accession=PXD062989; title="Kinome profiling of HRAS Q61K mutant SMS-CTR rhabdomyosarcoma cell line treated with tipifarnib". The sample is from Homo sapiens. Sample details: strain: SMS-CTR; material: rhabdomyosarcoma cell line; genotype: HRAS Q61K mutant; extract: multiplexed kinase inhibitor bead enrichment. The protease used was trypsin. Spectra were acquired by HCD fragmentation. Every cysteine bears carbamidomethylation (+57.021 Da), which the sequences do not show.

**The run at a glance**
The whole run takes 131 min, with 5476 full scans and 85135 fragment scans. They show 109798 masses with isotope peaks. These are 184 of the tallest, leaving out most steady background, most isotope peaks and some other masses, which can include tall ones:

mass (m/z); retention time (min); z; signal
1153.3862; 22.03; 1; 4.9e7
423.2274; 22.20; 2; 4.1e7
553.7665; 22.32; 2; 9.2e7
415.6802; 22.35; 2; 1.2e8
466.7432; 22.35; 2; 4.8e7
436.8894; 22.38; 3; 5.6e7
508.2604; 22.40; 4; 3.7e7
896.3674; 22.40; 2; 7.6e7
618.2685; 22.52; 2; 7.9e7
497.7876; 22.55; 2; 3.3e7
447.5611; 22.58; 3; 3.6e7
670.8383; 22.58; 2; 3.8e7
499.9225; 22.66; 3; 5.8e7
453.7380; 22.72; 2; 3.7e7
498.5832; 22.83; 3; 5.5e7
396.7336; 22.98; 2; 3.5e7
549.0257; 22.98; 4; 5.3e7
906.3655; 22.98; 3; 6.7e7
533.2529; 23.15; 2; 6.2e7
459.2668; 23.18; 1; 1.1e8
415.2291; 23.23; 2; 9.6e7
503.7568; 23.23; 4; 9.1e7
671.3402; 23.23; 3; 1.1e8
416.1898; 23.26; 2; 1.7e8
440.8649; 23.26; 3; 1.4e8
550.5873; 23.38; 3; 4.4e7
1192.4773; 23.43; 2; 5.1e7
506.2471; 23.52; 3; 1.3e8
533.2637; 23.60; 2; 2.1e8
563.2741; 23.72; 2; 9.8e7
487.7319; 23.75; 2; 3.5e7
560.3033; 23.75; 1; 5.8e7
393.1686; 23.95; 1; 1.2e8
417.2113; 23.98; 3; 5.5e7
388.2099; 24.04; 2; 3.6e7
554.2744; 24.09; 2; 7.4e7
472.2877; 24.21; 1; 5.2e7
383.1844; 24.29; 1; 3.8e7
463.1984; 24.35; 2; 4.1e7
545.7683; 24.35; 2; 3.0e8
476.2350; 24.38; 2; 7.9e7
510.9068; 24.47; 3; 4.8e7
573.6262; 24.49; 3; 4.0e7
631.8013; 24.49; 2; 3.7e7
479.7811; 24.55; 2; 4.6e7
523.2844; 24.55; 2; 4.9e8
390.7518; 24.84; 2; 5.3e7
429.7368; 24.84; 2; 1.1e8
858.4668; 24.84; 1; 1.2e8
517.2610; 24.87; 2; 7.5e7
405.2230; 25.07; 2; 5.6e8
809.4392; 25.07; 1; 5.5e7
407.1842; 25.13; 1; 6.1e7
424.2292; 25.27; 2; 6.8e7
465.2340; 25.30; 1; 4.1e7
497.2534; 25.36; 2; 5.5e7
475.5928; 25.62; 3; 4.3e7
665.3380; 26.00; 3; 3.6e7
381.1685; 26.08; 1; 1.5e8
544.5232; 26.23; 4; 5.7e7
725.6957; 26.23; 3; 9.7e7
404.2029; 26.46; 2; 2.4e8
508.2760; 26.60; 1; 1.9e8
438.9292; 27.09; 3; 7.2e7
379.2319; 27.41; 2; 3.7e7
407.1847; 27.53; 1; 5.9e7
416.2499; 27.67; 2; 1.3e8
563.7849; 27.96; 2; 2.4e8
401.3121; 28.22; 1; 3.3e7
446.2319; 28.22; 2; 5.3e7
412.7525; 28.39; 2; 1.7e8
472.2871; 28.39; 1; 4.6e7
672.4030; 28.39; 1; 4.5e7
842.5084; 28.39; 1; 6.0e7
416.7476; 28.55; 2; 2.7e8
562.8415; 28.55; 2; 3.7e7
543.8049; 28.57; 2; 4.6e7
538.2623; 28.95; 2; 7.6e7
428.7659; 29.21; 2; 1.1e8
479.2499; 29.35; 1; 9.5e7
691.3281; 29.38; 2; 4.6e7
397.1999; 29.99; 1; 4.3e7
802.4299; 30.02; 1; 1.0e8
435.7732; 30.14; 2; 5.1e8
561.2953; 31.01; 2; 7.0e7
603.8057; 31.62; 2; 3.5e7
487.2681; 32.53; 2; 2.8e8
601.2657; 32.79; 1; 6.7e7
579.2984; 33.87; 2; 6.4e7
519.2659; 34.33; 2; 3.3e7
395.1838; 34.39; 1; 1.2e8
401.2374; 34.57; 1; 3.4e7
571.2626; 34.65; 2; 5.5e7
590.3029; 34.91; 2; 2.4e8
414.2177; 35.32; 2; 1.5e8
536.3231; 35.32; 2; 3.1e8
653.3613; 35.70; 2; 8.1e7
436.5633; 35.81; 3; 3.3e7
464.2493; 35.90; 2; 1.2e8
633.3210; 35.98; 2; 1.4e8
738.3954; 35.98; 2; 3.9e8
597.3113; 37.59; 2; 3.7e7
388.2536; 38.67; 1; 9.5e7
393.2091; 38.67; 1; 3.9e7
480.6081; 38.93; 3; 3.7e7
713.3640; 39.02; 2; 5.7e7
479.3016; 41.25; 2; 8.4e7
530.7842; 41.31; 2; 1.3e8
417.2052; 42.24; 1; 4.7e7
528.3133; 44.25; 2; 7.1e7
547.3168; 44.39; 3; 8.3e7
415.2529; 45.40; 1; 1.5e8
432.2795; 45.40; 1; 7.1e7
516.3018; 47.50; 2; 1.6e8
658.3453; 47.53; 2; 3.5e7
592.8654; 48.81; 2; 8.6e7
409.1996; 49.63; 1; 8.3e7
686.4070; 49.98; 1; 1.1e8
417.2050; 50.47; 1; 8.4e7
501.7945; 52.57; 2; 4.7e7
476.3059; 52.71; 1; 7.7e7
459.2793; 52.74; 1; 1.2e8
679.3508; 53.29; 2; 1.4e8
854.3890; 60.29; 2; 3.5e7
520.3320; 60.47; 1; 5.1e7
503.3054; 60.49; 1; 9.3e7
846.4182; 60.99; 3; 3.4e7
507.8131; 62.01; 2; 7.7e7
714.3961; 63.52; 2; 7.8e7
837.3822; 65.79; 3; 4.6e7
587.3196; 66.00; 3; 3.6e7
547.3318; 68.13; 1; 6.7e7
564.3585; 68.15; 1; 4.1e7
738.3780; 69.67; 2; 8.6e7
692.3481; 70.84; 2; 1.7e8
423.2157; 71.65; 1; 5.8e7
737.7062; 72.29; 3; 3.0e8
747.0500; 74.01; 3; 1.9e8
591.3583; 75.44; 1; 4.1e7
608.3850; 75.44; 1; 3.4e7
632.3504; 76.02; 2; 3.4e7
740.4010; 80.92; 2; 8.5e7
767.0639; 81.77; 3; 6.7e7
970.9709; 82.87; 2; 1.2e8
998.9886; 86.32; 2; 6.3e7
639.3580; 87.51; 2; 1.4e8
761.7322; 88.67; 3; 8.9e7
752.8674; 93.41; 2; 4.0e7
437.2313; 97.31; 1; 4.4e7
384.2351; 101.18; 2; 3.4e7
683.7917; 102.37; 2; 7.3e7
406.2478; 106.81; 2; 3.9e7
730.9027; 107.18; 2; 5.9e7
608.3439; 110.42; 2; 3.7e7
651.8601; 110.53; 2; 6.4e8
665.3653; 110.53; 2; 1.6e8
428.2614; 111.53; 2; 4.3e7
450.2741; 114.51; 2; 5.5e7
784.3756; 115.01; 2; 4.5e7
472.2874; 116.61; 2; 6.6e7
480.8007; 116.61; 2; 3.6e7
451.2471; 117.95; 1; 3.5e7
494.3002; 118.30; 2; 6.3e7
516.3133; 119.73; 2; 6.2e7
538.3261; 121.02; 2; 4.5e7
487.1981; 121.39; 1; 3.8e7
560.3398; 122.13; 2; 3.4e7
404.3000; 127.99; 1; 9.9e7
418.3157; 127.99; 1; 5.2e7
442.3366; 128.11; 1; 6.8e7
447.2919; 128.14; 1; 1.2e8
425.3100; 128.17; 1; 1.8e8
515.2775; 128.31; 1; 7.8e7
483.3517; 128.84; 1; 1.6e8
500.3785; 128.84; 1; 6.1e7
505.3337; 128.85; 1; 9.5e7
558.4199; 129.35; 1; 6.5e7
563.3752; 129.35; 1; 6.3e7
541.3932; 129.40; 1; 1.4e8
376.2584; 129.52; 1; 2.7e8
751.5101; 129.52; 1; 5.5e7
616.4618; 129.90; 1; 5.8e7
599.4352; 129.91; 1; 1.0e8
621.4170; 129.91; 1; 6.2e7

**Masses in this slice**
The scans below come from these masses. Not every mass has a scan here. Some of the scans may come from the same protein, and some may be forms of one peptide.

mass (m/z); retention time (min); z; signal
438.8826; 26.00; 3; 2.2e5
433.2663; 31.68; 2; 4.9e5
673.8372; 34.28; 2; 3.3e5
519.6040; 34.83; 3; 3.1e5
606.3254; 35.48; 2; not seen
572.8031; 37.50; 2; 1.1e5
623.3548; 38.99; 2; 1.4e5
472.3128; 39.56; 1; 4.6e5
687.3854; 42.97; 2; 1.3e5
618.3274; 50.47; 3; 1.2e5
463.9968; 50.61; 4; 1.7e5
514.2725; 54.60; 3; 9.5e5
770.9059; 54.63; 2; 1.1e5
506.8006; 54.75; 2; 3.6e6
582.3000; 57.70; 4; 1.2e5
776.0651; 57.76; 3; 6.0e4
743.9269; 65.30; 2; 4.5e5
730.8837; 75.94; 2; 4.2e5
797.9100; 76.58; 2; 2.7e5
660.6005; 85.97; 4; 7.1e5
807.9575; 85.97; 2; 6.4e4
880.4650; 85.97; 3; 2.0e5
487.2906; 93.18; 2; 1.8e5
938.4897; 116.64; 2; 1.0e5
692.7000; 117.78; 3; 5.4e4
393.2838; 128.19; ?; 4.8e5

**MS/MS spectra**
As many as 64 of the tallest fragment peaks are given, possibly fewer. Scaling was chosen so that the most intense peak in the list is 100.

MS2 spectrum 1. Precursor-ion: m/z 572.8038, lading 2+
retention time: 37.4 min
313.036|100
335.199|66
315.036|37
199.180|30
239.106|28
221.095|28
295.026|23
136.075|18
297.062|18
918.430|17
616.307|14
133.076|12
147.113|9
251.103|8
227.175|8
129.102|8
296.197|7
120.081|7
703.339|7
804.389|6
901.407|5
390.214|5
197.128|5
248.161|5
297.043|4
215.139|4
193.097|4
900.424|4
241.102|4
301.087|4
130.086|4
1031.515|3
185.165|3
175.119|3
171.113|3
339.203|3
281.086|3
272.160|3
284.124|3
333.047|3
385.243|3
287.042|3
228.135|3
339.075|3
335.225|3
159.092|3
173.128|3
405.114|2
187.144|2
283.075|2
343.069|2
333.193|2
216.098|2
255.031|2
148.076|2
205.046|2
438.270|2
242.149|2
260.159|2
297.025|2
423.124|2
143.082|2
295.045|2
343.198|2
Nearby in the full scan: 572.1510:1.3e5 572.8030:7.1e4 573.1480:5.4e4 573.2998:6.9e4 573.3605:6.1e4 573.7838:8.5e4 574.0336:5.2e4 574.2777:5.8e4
Sequence: LLNTSPEGWK
Confidence in the match: confident
Protein: DNA-dependent protein kinase catalytic subunit (PRKDC, P78527)
Peak assignments: y1-H2O at 129.102 | y1-NH3 at 130.086 | y1 at 147.113 | imm(W) at 159.092 | a2 at 199.180 | b2 at 227.175 | y2 at 333.193 | y3 at 390.214 | y5 at 616.307 | y6 at 703.339 | y7 at 804.389 | y8-H2O at 900.424 | y8-NH3 at 901.407 | y8 at 918.430 | y9 at 1031.515

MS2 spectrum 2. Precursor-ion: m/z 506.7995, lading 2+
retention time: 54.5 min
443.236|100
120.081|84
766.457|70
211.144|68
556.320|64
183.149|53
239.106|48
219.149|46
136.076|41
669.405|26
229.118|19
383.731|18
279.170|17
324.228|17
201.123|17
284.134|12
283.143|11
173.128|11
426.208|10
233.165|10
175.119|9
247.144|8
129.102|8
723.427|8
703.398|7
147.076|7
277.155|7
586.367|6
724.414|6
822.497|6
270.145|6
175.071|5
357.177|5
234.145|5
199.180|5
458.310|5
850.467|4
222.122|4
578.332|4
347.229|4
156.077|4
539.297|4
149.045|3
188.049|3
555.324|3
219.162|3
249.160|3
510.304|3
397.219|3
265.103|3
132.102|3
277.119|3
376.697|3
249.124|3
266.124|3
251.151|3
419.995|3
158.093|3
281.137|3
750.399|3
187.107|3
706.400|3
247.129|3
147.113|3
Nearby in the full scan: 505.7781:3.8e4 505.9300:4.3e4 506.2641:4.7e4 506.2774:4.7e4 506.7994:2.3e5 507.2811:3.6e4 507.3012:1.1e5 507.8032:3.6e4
Sequence: FVPLLPGNR
Confidence in the match: confident
Protein: DNA-dependent protein kinase catalytic subunit (PRKDC, P78527)
Peak assignments: imm(F) at 120.081 | y1-NH3 at 158.093 | y1 at 175.119 | internal PL-CO at 183.149 | internal PL at 211.144 | a2 at 219.149 | y4^2 at 222.122 | b2 at 247.144 | internal PLL at 324.228 | y7^2 at 383.731 | y4-NH3 at 426.208 | y4 at 443.236 | y5-NH3 at 539.297 | y5 at 556.320 | y6 at 669.405 | y7 at 766.457

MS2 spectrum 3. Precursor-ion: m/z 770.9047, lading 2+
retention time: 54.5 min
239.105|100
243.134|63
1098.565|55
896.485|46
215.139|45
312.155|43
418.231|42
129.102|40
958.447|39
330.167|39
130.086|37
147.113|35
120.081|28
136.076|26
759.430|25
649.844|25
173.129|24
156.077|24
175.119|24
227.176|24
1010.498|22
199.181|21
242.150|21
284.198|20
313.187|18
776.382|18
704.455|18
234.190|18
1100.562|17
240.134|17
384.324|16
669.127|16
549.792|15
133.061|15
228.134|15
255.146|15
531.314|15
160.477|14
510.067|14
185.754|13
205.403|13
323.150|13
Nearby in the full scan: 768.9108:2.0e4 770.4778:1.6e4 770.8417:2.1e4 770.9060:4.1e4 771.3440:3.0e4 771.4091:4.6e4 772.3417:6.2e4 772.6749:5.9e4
Sequence: LESIAMHDIIAAEK
Confidence in the match: confident
Protein: DNA-dependent protein kinase catalytic subunit (PRKDC, P78527)
Peak assignments: y1-H2O at 129.102 | y1-NH3 at 130.086 | y1 at 147.113 | internal II-CO at 199.181 | a2 at 215.139 | internal II at 227.176 | b2 at 243.134 | b3-H2O at 312.155 | b3 at 330.167 | y4 at 418.231 | y5 at 531.314 | y12^2 at 649.844 | y7 at 759.430 | y8 at 896.485 | b9 at 1010.498 | y10 at 1098.565

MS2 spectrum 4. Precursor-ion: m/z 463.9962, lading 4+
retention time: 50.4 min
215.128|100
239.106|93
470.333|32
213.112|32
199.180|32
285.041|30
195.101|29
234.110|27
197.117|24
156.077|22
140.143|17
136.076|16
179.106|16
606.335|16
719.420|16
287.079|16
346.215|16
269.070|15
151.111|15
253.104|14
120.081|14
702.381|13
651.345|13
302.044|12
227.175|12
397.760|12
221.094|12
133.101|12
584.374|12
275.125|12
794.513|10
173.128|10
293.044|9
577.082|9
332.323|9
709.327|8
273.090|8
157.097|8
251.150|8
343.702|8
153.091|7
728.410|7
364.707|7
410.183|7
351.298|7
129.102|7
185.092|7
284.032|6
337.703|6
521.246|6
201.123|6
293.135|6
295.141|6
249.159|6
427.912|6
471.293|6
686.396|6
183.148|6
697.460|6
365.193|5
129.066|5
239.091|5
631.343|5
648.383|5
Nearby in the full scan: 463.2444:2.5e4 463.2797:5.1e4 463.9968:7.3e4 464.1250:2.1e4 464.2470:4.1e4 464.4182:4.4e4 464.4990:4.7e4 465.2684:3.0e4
Sequence: AGLLHNILPSQSTDLHH
Confidence in the match: fairly confident
Protein: DNA-dependent protein kinase catalytic subunit (PRKDC, P78527)
Peak assignments: b2 at 129.066 | y3^3 at 136.076 | y1 at 156.077 | y2-H2O at 275.125 | y2 at 293.135 | y4 at 521.246 | b6 at 606.335 | y6 at 709.327 | b7 at 719.420

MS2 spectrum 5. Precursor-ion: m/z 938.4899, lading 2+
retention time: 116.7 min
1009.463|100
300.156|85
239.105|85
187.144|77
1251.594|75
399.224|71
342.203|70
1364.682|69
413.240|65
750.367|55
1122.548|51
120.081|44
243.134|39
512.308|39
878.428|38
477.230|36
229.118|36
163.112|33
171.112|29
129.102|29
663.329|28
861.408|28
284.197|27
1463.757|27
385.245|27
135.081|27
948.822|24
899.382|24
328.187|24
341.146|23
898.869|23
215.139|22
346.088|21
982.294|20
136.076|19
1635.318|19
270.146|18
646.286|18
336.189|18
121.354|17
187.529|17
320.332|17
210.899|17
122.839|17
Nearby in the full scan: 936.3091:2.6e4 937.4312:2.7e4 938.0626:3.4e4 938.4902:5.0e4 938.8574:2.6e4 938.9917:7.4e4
Sequence: LDLAVLELMQSSVDNTK
Confidence in the match: confident
Protein: DNA-dependent protein kinase catalytic subunit (PRKDC, P78527)
Peak assignments: y1-H2O at 129.102 | internal AV at 171.112 | internal LE-CO at 215.139 | b2 at 229.118 | internal LE at 243.134 | internal LAV at 284.197 | internal DLA at 300.156 | b3 at 342.203 | a4 at 385.245 | internal DLAV at 399.224 | b4 at 413.240 | y4 at 477.230 | b5 at 512.308 | y6 at 663.329 | y7 at 750.367 | y8-NH3 at 861.408 | y8 at 878.428 | y9 at 1009.463 | y10 at 1122.548 | y11 at 1251.594 | y12 at 1364.682 | y13 at 1463.757

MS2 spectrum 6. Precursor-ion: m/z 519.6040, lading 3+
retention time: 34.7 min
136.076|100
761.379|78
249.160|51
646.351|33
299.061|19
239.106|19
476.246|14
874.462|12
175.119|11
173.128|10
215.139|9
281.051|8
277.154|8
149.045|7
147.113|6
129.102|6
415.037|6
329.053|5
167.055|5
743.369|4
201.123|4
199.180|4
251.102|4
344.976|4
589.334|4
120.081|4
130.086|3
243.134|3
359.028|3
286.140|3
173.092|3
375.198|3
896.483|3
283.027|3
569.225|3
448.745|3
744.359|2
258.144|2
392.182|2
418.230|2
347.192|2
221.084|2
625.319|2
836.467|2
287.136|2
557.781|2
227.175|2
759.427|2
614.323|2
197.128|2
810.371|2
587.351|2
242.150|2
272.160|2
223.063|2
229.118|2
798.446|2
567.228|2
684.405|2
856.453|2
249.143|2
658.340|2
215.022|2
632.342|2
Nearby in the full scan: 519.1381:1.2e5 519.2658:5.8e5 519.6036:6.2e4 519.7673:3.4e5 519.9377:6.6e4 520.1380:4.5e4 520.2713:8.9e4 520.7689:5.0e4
Compared with scan 3, this peptide measures about 16.00 Da heavier. Recurring here: scan 3's b2, y1, y4, y7 and y8.
Sequence: LESIAM(ox)HDIIAAEK
Confidence in the match: fairly confident
Protein: DNA-dependent protein kinase catalytic subunit (PRKDC, P78527)
Peak assignments: y1-H2O at 129.102 | y1-NH3 at 130.086 | y1 at 147.113 | a2 at 215.139 | b2 at 243.134 | y2-H2O at 258.144 | y3 at 347.192 | y4 at 418.230 | y8^2 at 448.745 | y10^2 at 557.781 | y11^2 at 614.323 | y7 at 759.427 | y8 at 896.483

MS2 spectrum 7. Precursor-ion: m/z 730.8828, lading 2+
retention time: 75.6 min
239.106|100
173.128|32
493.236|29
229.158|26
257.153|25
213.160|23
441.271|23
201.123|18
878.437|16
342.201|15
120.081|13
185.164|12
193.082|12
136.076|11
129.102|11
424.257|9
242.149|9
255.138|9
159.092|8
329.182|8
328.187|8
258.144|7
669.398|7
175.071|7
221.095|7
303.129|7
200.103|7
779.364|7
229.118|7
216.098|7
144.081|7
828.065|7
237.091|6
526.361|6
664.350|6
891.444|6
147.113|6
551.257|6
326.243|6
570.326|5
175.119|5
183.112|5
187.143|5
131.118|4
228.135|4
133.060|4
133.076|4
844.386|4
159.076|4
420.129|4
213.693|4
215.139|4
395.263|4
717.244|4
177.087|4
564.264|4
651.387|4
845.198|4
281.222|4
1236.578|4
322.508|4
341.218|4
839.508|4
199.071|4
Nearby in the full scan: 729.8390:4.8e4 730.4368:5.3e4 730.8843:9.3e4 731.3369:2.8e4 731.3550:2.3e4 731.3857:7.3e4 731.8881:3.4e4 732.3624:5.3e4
Sequence: TVGALQVLGTEAQSS
Confidence in the match: confident
Protein: DNA-dependent protein kinase catalytic subunit (PRKDC, P78527)
Peak assignments: a2 at 173.128 | y2-H2O at 175.071 | b2-H2O at 183.112 | y2 at 193.082 | b2 at 201.123 | internal VGA at 228.135 | internal GAL at 242.149 | b3 at 258.144 | y3-H2O at 303.129 | b4 at 329.182 | internal LQV at 341.218 | b5-H2O at 424.257 | b6 at 570.326 | b7-H2O at 651.387 | b7 at 669.398 | b9 at 839.508 | y9 at 891.444

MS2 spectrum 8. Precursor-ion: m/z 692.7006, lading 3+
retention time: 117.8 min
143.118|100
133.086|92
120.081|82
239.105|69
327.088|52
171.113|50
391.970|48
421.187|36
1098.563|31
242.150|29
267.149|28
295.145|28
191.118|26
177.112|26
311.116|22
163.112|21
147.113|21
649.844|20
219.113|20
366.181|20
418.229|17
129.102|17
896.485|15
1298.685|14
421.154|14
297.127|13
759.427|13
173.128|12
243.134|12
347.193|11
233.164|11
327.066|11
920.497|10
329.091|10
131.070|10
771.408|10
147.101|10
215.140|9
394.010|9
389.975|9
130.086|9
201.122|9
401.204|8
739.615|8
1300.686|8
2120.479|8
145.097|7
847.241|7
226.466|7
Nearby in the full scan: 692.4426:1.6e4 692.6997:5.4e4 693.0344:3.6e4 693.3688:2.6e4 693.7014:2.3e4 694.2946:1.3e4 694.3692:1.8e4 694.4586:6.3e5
Compared with scan 3, the neutral mass is about 535.29 Da heavier. The peaks in common include scan 3's y1, y4, y7, y8, y10 and y12^2.
Sequence: AVAFFLESIAMHDIIAAEK
Confidence in the match: confident
Protein: DNA-dependent protein kinase catalytic subunit (PRKDC, P78527)
Peak assignments: imm(F) at 120.081 | y1-H2O at 129.102 | y1-NH3 at 130.086 | a2 at 143.118 | y1 at 147.113 | b2 at 171.113 | b3 at 242.150 | y3 at 347.193 | internal AFF at 366.181 | y4-NH3 at 401.204 | y4 at 418.229 | y12^2 at 649.844 | y7 at 759.427 | y8 at 896.485 | y10 at 1098.563 | y12 at 1298.685

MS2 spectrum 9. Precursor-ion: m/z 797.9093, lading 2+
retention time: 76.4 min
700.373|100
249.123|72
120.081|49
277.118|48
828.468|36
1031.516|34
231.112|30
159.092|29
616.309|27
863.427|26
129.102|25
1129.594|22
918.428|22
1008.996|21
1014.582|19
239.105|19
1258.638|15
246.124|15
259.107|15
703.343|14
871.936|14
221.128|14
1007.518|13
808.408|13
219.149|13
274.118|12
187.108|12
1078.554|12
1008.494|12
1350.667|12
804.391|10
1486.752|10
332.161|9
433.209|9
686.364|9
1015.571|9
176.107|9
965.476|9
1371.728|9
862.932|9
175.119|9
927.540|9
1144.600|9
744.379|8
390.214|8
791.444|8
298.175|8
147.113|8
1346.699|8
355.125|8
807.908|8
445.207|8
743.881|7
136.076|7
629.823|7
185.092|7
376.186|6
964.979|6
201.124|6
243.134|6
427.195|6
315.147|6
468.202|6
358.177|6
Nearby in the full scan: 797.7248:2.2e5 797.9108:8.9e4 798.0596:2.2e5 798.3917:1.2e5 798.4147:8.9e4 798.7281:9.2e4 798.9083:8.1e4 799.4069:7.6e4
Compared with scan 1, this peptide measures about 450.21 Da heavier. The peaks in common include scan 1's y1, y3, y5, y6, y7, y8 and y9.
Sequence: FTTTLLNTSPEGWK
Confidence in the match: confident
Protein: DNA-dependent protein kinase catalytic subunit (PRKDC, P78527)
Peak assignments: imm(F) at 120.081 | y1-H2O at 129.102 | y1 at 147.113 | imm(W) at 159.092 | a2 at 221.128 | b2-H2O at 231.112 | b2 at 249.123 | b3-H2O at 332.161 | y3 at 390.214 | b4-H2O at 433.209 | y5 at 616.309 | y6 at 703.343 | y7 at 804.391 | y8 at 918.428 | y9 at 1031.516 | y10 at 1144.600 | y12 at 1346.699

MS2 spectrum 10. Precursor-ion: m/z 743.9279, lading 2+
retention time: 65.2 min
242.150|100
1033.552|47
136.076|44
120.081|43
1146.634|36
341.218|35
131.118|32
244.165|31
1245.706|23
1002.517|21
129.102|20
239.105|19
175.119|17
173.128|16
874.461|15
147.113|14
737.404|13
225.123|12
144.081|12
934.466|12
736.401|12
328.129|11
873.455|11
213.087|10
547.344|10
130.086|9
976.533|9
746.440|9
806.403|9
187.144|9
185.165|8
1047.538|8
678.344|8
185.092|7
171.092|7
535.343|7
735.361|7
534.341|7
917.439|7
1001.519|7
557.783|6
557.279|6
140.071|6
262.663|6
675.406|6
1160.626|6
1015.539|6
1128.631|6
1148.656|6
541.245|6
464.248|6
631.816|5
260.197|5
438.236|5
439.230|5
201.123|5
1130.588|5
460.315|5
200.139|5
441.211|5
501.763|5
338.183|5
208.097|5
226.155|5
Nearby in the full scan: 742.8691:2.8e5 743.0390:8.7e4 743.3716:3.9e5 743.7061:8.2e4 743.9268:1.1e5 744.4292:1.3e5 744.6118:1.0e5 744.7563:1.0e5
Sequence: LQVLGTEAQSSLLK
Confidence in the match: confident
Protein: DNA-dependent protein kinase catalytic subunit (PRKDC, P78527)
Peak assignments: y1-H2O at 129.102 | y1-NH3 at 130.086 | y1 at 147.113 | b2-NH3 at 225.123 | b2 at 242.150 | y2 at 260.197 | b3 at 341.218 | y4 at 460.315 | y5 at 547.344 | y6 at 675.406 | y7 at 746.440 | y9 at 976.533 | y10-H2O at 1015.539 | y10 at 1033.552 | y11-H2O at 1128.631 | y11 at 1146.634 | y12 at 1245.706

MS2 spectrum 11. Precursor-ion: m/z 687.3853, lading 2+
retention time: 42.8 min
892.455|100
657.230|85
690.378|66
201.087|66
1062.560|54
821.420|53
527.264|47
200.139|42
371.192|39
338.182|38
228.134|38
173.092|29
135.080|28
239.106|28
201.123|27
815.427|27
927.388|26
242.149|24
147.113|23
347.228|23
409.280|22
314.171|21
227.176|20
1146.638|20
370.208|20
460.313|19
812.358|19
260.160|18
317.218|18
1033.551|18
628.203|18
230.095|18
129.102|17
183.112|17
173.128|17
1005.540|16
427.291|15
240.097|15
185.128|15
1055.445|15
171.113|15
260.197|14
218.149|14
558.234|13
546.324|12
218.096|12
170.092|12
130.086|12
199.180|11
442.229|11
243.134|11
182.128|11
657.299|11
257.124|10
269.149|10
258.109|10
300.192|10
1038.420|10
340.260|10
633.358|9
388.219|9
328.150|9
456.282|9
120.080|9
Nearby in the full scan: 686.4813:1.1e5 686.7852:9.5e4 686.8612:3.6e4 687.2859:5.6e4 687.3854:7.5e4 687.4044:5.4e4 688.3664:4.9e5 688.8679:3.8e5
Compared with scan 10, the neutral mass is about 113.09 Da lighter. The peaks in common include that scan's y1, y2, y4, y10 and y11. Shifted by that mass: scan 10's b3 to 228.134 (b2 here).
Sequence: QVLGTEAQSSLLK
Confidence in the match: leaning
Protein: DNA-dependent protein kinase catalytic subunit (PRKDC, P78527), if the peptide is right
Peak assignments: y1-H2O at 129.102 | y1-NH3 at 130.086 | y1 at 147.113 | a2 at 200.139 | b2 at 228.134 | y2 at 260.197 | y4 at 460.313 | y10 at 1033.551 | y11 at 1146.638

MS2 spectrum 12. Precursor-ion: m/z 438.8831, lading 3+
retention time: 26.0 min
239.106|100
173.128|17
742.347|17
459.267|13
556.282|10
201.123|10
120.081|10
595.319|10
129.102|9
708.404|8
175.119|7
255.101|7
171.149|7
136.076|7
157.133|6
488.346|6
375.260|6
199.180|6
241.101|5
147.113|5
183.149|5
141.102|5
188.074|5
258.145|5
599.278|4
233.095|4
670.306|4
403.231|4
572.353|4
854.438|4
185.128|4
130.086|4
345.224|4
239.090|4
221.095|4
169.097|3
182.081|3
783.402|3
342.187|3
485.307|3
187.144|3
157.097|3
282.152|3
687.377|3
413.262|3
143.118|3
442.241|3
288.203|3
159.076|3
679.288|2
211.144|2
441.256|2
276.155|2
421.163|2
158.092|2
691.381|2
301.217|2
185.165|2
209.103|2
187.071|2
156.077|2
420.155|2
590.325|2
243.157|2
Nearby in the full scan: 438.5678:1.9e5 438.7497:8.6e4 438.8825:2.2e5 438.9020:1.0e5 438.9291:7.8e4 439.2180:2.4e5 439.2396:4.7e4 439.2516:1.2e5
Sequence: MESLALAHADEK
Confidence in the match: fairly confident
Protein: DNA-dependent protein kinase catalytic subunit (PRKDC, P78527)
Peak assignments: y1-H2O at 129.102 | y1-NH3 at 130.086 | y1 at 147.113 | a2 at 233.095 | y2-H2O at 258.145 | y2 at 276.155 | y5 at 599.278 | y7 at 783.402 | y8 at 854.438

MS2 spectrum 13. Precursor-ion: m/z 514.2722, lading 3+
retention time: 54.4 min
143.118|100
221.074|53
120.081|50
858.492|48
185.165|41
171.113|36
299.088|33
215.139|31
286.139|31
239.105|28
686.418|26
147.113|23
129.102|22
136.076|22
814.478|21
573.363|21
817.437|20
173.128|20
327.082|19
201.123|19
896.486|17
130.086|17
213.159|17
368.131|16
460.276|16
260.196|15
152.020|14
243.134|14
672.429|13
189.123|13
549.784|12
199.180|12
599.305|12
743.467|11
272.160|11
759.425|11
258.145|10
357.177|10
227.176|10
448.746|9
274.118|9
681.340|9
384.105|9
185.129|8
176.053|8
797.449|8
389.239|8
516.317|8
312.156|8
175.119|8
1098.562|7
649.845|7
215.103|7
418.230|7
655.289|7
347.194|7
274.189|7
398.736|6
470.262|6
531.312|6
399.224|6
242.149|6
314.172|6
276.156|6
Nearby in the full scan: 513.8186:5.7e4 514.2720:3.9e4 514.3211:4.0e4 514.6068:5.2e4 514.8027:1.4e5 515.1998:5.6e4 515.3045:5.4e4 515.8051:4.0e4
The same neutral mass as scan 3, in a different charge state and at about the same time. Shared peaks include scan 3's b2, y1, y4, y5, y7, y8, y10 and y12^2.
Sequence: LESIAMHDIIAAEK
Confidence in the match: confident
Protein: DNA-dependent protein kinase catalytic subunit (PRKDC, P78527)
Peak assignments: y1-H2O at 129.102 | y1-NH3 at 130.086 | y1 at 147.113 | a2 at 215.139 | b2 at 243.134 | y2-H2O at 258.145 | y2 at 276.156 | b3-H2O at 312.156 | y3 at 347.194 | y4 at 418.230 | y8^2 at 448.746 | y5 at 531.312 | y10^2 at 549.784 | y12^2 at 649.845 | y7 at 759.425 | y8 at 896.486 | y10 at 1098.562

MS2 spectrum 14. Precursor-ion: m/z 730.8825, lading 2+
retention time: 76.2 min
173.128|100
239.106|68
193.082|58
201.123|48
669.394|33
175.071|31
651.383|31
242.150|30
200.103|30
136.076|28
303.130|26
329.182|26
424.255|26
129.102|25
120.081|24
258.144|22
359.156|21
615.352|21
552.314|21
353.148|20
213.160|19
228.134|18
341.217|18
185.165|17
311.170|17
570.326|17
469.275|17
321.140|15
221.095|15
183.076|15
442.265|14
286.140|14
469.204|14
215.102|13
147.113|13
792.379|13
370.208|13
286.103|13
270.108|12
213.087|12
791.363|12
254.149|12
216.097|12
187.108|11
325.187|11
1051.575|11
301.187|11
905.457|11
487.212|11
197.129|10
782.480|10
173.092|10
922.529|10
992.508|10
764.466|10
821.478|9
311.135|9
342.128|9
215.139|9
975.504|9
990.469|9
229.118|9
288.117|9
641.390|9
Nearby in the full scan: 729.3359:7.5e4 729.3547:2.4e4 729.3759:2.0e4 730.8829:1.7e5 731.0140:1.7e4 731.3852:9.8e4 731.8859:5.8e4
The same precursor as scan 7. Recurring here: that scan's b2, b3, b4, b6, b7 and y2.
Sequence: TVGALQVLGTEAQSS
Confidence in the match: confident
Protein: DNA-dependent protein kinase catalytic subunit (PRKDC, P78527)
Peak assignments: a2 at 173.128 | y2-H2O at 175.071 | internal VL-CO at 185.165 | y2 at 193.082 | internal AQ at 200.103 | b2 at 201.123 | internal VL at 213.160 | internal QS at 216.097 | internal QV at 228.134 | internal LQ at 242.150 | b3 at 258.144 | internal GTE-H2O at 270.108 | internal GTE at 288.117 | a4 at 301.187 | y3-H2O at 303.130 | b4-H2O at 311.170 | y3 at 321.140 | b4 at 329.182 | internal LQV at 341.217 | internal GTEA at 359.156 | internal GALQ at 370.208 | b5-H2O at 424.255 | b5 at 442.265 | b6-H2O at 552.314 | b6 at 570.326 | b7-H2O at 651.383 | b7 at 669.394 | b8-H2O at 764.466 | b8 at 782.480 | y8 at 792.379 | b10-H2O at 922.529 | b11-H2O at 1051.575

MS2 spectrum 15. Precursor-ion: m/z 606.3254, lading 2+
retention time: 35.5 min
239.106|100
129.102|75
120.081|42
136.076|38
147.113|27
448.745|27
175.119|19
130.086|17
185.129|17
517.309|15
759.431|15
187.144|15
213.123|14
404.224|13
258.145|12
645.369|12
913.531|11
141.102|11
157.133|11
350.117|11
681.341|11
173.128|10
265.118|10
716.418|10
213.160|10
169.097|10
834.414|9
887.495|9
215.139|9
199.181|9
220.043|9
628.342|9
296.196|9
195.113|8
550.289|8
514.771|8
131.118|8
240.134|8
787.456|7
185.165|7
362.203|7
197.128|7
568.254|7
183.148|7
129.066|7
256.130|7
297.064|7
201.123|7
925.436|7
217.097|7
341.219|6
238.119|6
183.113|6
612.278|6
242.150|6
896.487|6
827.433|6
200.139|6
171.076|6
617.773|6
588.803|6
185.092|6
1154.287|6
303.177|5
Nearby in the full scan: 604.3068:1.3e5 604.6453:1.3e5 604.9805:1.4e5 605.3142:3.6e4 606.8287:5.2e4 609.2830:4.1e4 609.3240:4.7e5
Compared with scan 13, the neutral mass is about 329.16 Da lighter. Shared peaks include scan 13's y1, y7, y8 and y8^2.
Sequence: IAMHDIIAAEK
Confidence in the match: confident
Protein: DNA-dependent protein kinase catalytic subunit (PRKDC, P78527)
Peak assignments: y1-H2O at 129.102 | y1-NH3 at 130.086 | y1 at 147.113 | a2 at 157.133 | b2 at 185.129 | y2-H2O at 258.145 | y8^2 at 448.745 | b5 at 568.254 | b6 at 681.341 | y7 at 759.431 | y8 at 896.487

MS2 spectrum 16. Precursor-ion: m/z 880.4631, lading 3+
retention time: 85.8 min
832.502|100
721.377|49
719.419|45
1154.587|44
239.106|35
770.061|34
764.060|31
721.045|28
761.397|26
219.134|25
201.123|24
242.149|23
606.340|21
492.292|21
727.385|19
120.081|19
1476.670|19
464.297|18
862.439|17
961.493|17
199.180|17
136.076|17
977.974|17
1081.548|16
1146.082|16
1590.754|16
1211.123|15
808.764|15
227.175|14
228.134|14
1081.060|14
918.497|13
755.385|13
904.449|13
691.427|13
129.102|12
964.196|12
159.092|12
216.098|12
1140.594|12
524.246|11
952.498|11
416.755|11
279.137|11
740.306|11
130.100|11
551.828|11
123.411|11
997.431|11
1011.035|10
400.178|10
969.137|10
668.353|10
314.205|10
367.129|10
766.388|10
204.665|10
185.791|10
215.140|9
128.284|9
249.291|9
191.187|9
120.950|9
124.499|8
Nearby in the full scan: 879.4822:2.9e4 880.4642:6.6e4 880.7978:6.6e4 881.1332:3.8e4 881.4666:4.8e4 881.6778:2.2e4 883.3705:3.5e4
Sequence: AGLLHNILPSQSTDLHHSVGTELLS
Confidence in the match: fairly confident
Protein: DNA-dependent protein kinase catalytic subunit (PRKDC, P78527)
Peak assignments: y2-H2O at 201.123 | y2 at 219.134 | b3 at 242.149 | y3-H2O at 314.205 | b8^2 at 416.755 | a5 at 464.297 | b5 at 492.292 | b6 at 606.340 | a7 at 691.427 | b7 at 719.419 | b8 at 832.502 | y17^2 at 904.449 | b18-H2O^2 at 952.498 | b18^2 at 961.493 | b19^2 at 1011.035 | b21-H2O^2 at 1081.060 | b21-NH3^2 at 1081.548 | b22-NH3^2 at 1146.082 | b22^2 at 1154.587 | b23^2 at 1211.123

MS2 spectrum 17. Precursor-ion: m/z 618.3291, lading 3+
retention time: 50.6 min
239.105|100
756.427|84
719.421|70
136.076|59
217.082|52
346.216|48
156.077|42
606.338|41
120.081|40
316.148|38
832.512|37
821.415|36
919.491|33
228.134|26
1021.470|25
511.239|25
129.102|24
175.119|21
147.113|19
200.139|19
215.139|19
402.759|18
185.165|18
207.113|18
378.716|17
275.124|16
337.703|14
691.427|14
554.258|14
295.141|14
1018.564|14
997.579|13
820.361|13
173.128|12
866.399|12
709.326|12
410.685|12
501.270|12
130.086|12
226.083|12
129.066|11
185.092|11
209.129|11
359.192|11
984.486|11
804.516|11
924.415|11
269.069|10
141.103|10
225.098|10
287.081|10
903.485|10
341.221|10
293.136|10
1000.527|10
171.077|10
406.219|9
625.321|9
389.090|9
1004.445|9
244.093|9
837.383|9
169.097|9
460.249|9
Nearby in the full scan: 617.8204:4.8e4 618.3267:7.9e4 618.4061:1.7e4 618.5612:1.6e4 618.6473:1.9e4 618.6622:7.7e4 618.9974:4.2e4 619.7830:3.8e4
Same neutral mass as scan 4, at another charge and at about the same time. Recurring here: that scan's b2, b6, b7, y1, y2 and y6.
Sequence: AGLLHNILPSQSTDLHH
Confidence in the match: confident
Protein: DNA-dependent protein kinase catalytic subunit (PRKDC, P78527)
Peak assignments: b2 at 129.066 | y1 at 156.077 | y2-H2O at 275.124 | y2 at 293.136 | internal NIL at 341.221 | y3 at 406.219 | y7-NH3^2 at 410.685 | y9^2 at 511.239 | b6 at 606.338 | a7 at 691.427 | y6 at 709.326 | b7 at 719.421 | y7-NH3 at 820.361 | y7 at 837.383 | y8 at 924.415 | y9-NH3 at 1004.445 | y9 at 1021.470

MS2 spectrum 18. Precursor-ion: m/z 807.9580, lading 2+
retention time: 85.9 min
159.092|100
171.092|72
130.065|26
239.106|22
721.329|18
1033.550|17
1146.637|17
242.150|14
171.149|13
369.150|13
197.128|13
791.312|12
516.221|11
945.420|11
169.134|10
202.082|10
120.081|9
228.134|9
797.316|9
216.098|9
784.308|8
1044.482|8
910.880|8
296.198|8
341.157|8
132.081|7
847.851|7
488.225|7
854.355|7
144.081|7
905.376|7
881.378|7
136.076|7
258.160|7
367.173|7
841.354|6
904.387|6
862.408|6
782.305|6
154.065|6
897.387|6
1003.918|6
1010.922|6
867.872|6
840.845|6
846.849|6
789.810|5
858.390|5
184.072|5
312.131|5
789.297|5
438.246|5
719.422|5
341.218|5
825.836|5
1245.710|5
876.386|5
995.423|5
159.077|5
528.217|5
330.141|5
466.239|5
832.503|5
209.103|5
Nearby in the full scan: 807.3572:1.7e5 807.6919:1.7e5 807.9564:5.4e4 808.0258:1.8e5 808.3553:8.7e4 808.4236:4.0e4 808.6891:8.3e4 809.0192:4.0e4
Compared with scan 10, the neutral mass is about 128.06 Da heavier. The peaks in common include that scan's y10, y11 and y12.
Sequence: GALQVLGTEAQSSLLK
Confidence in the match: leaning
Protein: DNA-dependent protein kinase catalytic subunit (PRKDC, P78527), if the peptide is right
Peak assignments: b3 at 242.150 | y8^2 at 438.246 | y10 at 1033.550 | y11 at 1146.637 | y12 at 1245.710

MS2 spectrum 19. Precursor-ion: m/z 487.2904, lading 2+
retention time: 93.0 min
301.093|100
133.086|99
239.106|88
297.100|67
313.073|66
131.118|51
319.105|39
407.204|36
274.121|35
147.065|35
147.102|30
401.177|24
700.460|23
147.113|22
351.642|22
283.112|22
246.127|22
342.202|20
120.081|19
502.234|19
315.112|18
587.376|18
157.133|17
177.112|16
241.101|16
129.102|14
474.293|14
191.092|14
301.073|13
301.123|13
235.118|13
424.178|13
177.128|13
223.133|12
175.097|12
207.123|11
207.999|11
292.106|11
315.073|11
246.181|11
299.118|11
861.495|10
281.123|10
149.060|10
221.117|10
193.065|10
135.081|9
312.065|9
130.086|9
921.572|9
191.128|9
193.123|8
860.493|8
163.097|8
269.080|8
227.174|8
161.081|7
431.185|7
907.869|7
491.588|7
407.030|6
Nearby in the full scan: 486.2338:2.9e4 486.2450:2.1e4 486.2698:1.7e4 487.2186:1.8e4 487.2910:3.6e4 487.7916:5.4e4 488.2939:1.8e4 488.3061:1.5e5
Sequence: LCLLDLVK
Confidence in the match: fairly confident
Protein: DNA-dependent protein kinase catalytic subunit (PRKDC, P78527)
Peak assignments: y1-H2O at 129.102 | y1-NH3 at 130.086 | y1 at 147.113 | a2 at 246.127 | y2 at 246.181 | b2 at 274.121 | y4 at 474.293 | y5 at 587.376 | y6 at 700.460 | y7 at 860.493

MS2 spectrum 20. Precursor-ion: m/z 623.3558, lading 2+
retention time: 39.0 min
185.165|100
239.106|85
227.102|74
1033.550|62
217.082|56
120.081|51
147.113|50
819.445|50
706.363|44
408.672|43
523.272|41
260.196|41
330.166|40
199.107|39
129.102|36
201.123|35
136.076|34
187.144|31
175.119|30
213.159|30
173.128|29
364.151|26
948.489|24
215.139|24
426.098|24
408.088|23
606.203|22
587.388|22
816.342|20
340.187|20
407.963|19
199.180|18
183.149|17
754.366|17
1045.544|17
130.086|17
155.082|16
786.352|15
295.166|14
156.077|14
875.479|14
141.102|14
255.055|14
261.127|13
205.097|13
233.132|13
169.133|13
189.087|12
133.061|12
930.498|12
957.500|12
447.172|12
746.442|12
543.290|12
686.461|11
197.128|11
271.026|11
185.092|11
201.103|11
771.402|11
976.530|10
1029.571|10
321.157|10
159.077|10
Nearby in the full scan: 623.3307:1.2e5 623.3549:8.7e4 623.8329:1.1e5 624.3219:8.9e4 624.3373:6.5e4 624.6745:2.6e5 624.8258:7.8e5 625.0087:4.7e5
Relative to scan 10, this peptide measures about 241.14 Da lighter. Recurring here: that scan's y1, y2, y7, y9 and y10.
Sequence: VLGTEAQSSLLK
Confidence in the match: confident
Protein: DNA-dependent protein kinase catalytic subunit (PRKDC, P78527)
Peak assignments: y1-H2O at 129.102 | y1-NH3 at 130.086 | y1 at 147.113 | a2 at 185.165 | b2 at 213.159 | y2 at 260.196 | y7 at 746.442 | y8 at 875.479 | y9 at 976.530 | y10 at 1033.550

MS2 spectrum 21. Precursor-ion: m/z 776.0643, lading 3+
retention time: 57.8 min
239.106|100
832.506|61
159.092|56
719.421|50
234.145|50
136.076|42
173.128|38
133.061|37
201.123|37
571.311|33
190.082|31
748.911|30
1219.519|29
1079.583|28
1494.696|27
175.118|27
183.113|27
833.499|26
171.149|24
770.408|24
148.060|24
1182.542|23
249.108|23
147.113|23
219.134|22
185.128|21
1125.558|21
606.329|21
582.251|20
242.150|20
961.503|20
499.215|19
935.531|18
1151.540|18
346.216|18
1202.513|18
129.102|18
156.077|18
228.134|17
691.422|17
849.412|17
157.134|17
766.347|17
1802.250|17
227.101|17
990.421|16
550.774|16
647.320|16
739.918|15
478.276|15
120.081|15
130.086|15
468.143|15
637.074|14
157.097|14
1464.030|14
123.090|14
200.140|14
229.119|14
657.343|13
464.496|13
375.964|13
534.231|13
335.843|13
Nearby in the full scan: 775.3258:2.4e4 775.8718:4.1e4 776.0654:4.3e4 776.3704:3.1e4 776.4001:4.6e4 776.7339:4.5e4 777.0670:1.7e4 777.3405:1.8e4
Relative to scan 16, the neutral mass is about 313.20 Da lighter. Recurring here: scan 16's b3, b6, b7, b8 and b18^2.
Sequence: AGLLHNILPSQSTDLHHSVGTE
Confidence in the match: fairly confident
Protein: DNA-dependent protein kinase catalytic subunit (PRKDC, P78527)
Peak assignments: y1 at 148.060 | b3 at 242.150 | y2 at 249.108 | b6 at 606.329 | a7 at 691.422 | b7 at 719.421 | y7 at 766.347 | b8 at 832.506 | b18^2 at 961.503 | y11 at 1182.542 | y14 at 1494.696

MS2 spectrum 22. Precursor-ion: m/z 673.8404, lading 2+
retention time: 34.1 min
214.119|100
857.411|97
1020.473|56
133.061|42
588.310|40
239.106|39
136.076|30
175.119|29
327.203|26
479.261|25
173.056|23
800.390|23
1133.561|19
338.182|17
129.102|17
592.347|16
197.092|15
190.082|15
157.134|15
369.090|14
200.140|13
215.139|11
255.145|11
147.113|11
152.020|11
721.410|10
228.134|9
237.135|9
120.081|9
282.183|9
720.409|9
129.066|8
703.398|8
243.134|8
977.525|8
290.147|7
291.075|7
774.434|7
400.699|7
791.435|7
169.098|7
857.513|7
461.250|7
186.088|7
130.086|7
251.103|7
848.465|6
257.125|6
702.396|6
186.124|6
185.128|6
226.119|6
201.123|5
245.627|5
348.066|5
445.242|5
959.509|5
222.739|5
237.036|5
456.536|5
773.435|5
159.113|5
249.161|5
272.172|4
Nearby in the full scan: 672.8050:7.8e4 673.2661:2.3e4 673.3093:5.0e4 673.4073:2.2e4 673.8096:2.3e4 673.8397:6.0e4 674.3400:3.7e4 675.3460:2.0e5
Sequence: VNLYGPDAQVDR
Confidence in the match: confident
Protein: DNA-dependent protein kinase catalytic subunit (PRKDC, P78527)
Peak assignments: imm(Y) at 136.076 | y1 at 175.119 | a2 at 186.124 | b2-NH3 at 197.092 | internal NL-CO at 200.140 | b2 at 214.119 | internal NL at 228.134 | y2 at 290.147 | b3 at 327.203 | y7^2 at 400.699 | y5 at 588.310 | y7 at 800.390 | y8 at 857.411 | y9 at 1020.473 | y10 at 1133.561

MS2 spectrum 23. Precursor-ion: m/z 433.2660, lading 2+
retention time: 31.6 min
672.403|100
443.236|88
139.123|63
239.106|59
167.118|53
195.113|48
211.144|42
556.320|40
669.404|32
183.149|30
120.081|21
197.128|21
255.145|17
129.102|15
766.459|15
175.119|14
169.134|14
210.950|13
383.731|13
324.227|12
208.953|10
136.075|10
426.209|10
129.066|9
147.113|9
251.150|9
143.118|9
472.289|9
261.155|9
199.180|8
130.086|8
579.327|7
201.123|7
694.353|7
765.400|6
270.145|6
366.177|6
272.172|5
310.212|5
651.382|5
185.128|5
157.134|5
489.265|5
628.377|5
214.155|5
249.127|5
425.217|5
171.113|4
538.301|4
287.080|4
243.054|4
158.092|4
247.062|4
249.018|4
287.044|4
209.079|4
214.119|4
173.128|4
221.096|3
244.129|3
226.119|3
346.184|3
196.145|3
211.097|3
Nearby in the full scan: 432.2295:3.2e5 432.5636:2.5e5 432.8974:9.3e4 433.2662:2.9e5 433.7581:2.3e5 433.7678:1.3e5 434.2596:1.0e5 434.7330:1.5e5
Relative to scan 2, this peptide measures about 147.07 Da lighter. The peaks in common include scan 2's y1, y4, y5, y6, y7 and y7^2.
Sequence: VPLLPGNR
Confidence in the match: confident
Protein: DNA-dependent protein kinase catalytic subunit (PRKDC, P78527)
Peak assignments: y1-NH3 at 158.092 | a2 at 169.134 | y1 at 175.119 | b2 at 197.128 | b3 at 310.212 | internal PLL at 324.227 | y3 at 346.184 | y7^2 at 383.731 | y4-NH3 at 426.209 | y4 at 443.236 | y5 at 556.320 | y6 at 669.404 | y7 at 766.459

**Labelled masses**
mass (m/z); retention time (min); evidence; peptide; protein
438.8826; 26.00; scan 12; MESLALAHADEK; PRKDC
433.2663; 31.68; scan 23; VPLLPGNR; PRKDC
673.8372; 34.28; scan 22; VNLYGPDAQVDR; PRKDC
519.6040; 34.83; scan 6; LESIAM(ox)HDIIAAEK; PRKDC
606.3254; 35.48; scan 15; IAMHDIIAAEK; PRKDC
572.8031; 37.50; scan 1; LLNTSPEGWK; PRKDC
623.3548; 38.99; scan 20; VLGTEAQSSLLK; PRKDC
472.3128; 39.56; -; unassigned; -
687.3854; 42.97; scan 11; QVLGTEAQSSLLK (uncertain); PRKDC, if the peptide is right
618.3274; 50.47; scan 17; AGLLHNILPSQSTDLHH; PRKDC
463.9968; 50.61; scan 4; AGLLHNILPSQSTDLHH; PRKDC
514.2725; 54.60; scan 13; LESIAMHDIIAAEK; PRKDC
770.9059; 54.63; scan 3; LESIAMHDIIAAEK; PRKDC
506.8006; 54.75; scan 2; FVPLLPGNR; PRKDC
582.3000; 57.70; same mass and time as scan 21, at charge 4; AGLLHNILPSQSTDLHHSVGTE; PRKDC
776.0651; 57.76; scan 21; AGLLHNILPSQSTDLHHSVGTE; PRKDC
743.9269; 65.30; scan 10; LQVLGTEAQSSLLK; PRKDC
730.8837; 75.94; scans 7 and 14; TVGALQVLGTEAQSS; PRKDC
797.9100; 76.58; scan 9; FTTTLLNTSPEGWK; PRKDC
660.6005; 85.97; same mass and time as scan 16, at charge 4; AGLLHNILPSQSTDLHHSVGTELLS; PRKDC
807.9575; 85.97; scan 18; GALQVLGTEAQSSLLK (uncertain); PRKDC, if the peptide is right
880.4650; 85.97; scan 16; AGLLHNILPSQSTDLHHSVGTELLS; PRKDC
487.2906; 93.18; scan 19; LCLLDLVK; PRKDC
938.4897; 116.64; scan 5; LDLAVLELMQSSVDNTK; PRKDC
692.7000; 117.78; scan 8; AVAFFLESIAMHDIIAAEK; PRKDC
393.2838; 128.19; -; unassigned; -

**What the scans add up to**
- Scans 1, 2, 3, 4, 5, 6, 7, 8, 9, 10, 12, 13, 14, 15, 16, 17, 19, 20, 21, 22 and 23: 17 peptides of DNA-dependent protein kinase catalytic subunit (PRKDC, P78527). These scans cover residues 1108-1119, 1163-1170, 1194-1202, 1275-1311, 1344-1357, 1434-1445, 1461-1485 and 1575-1591 of its 4128 residues. Scans 11 and 18 may belong here too.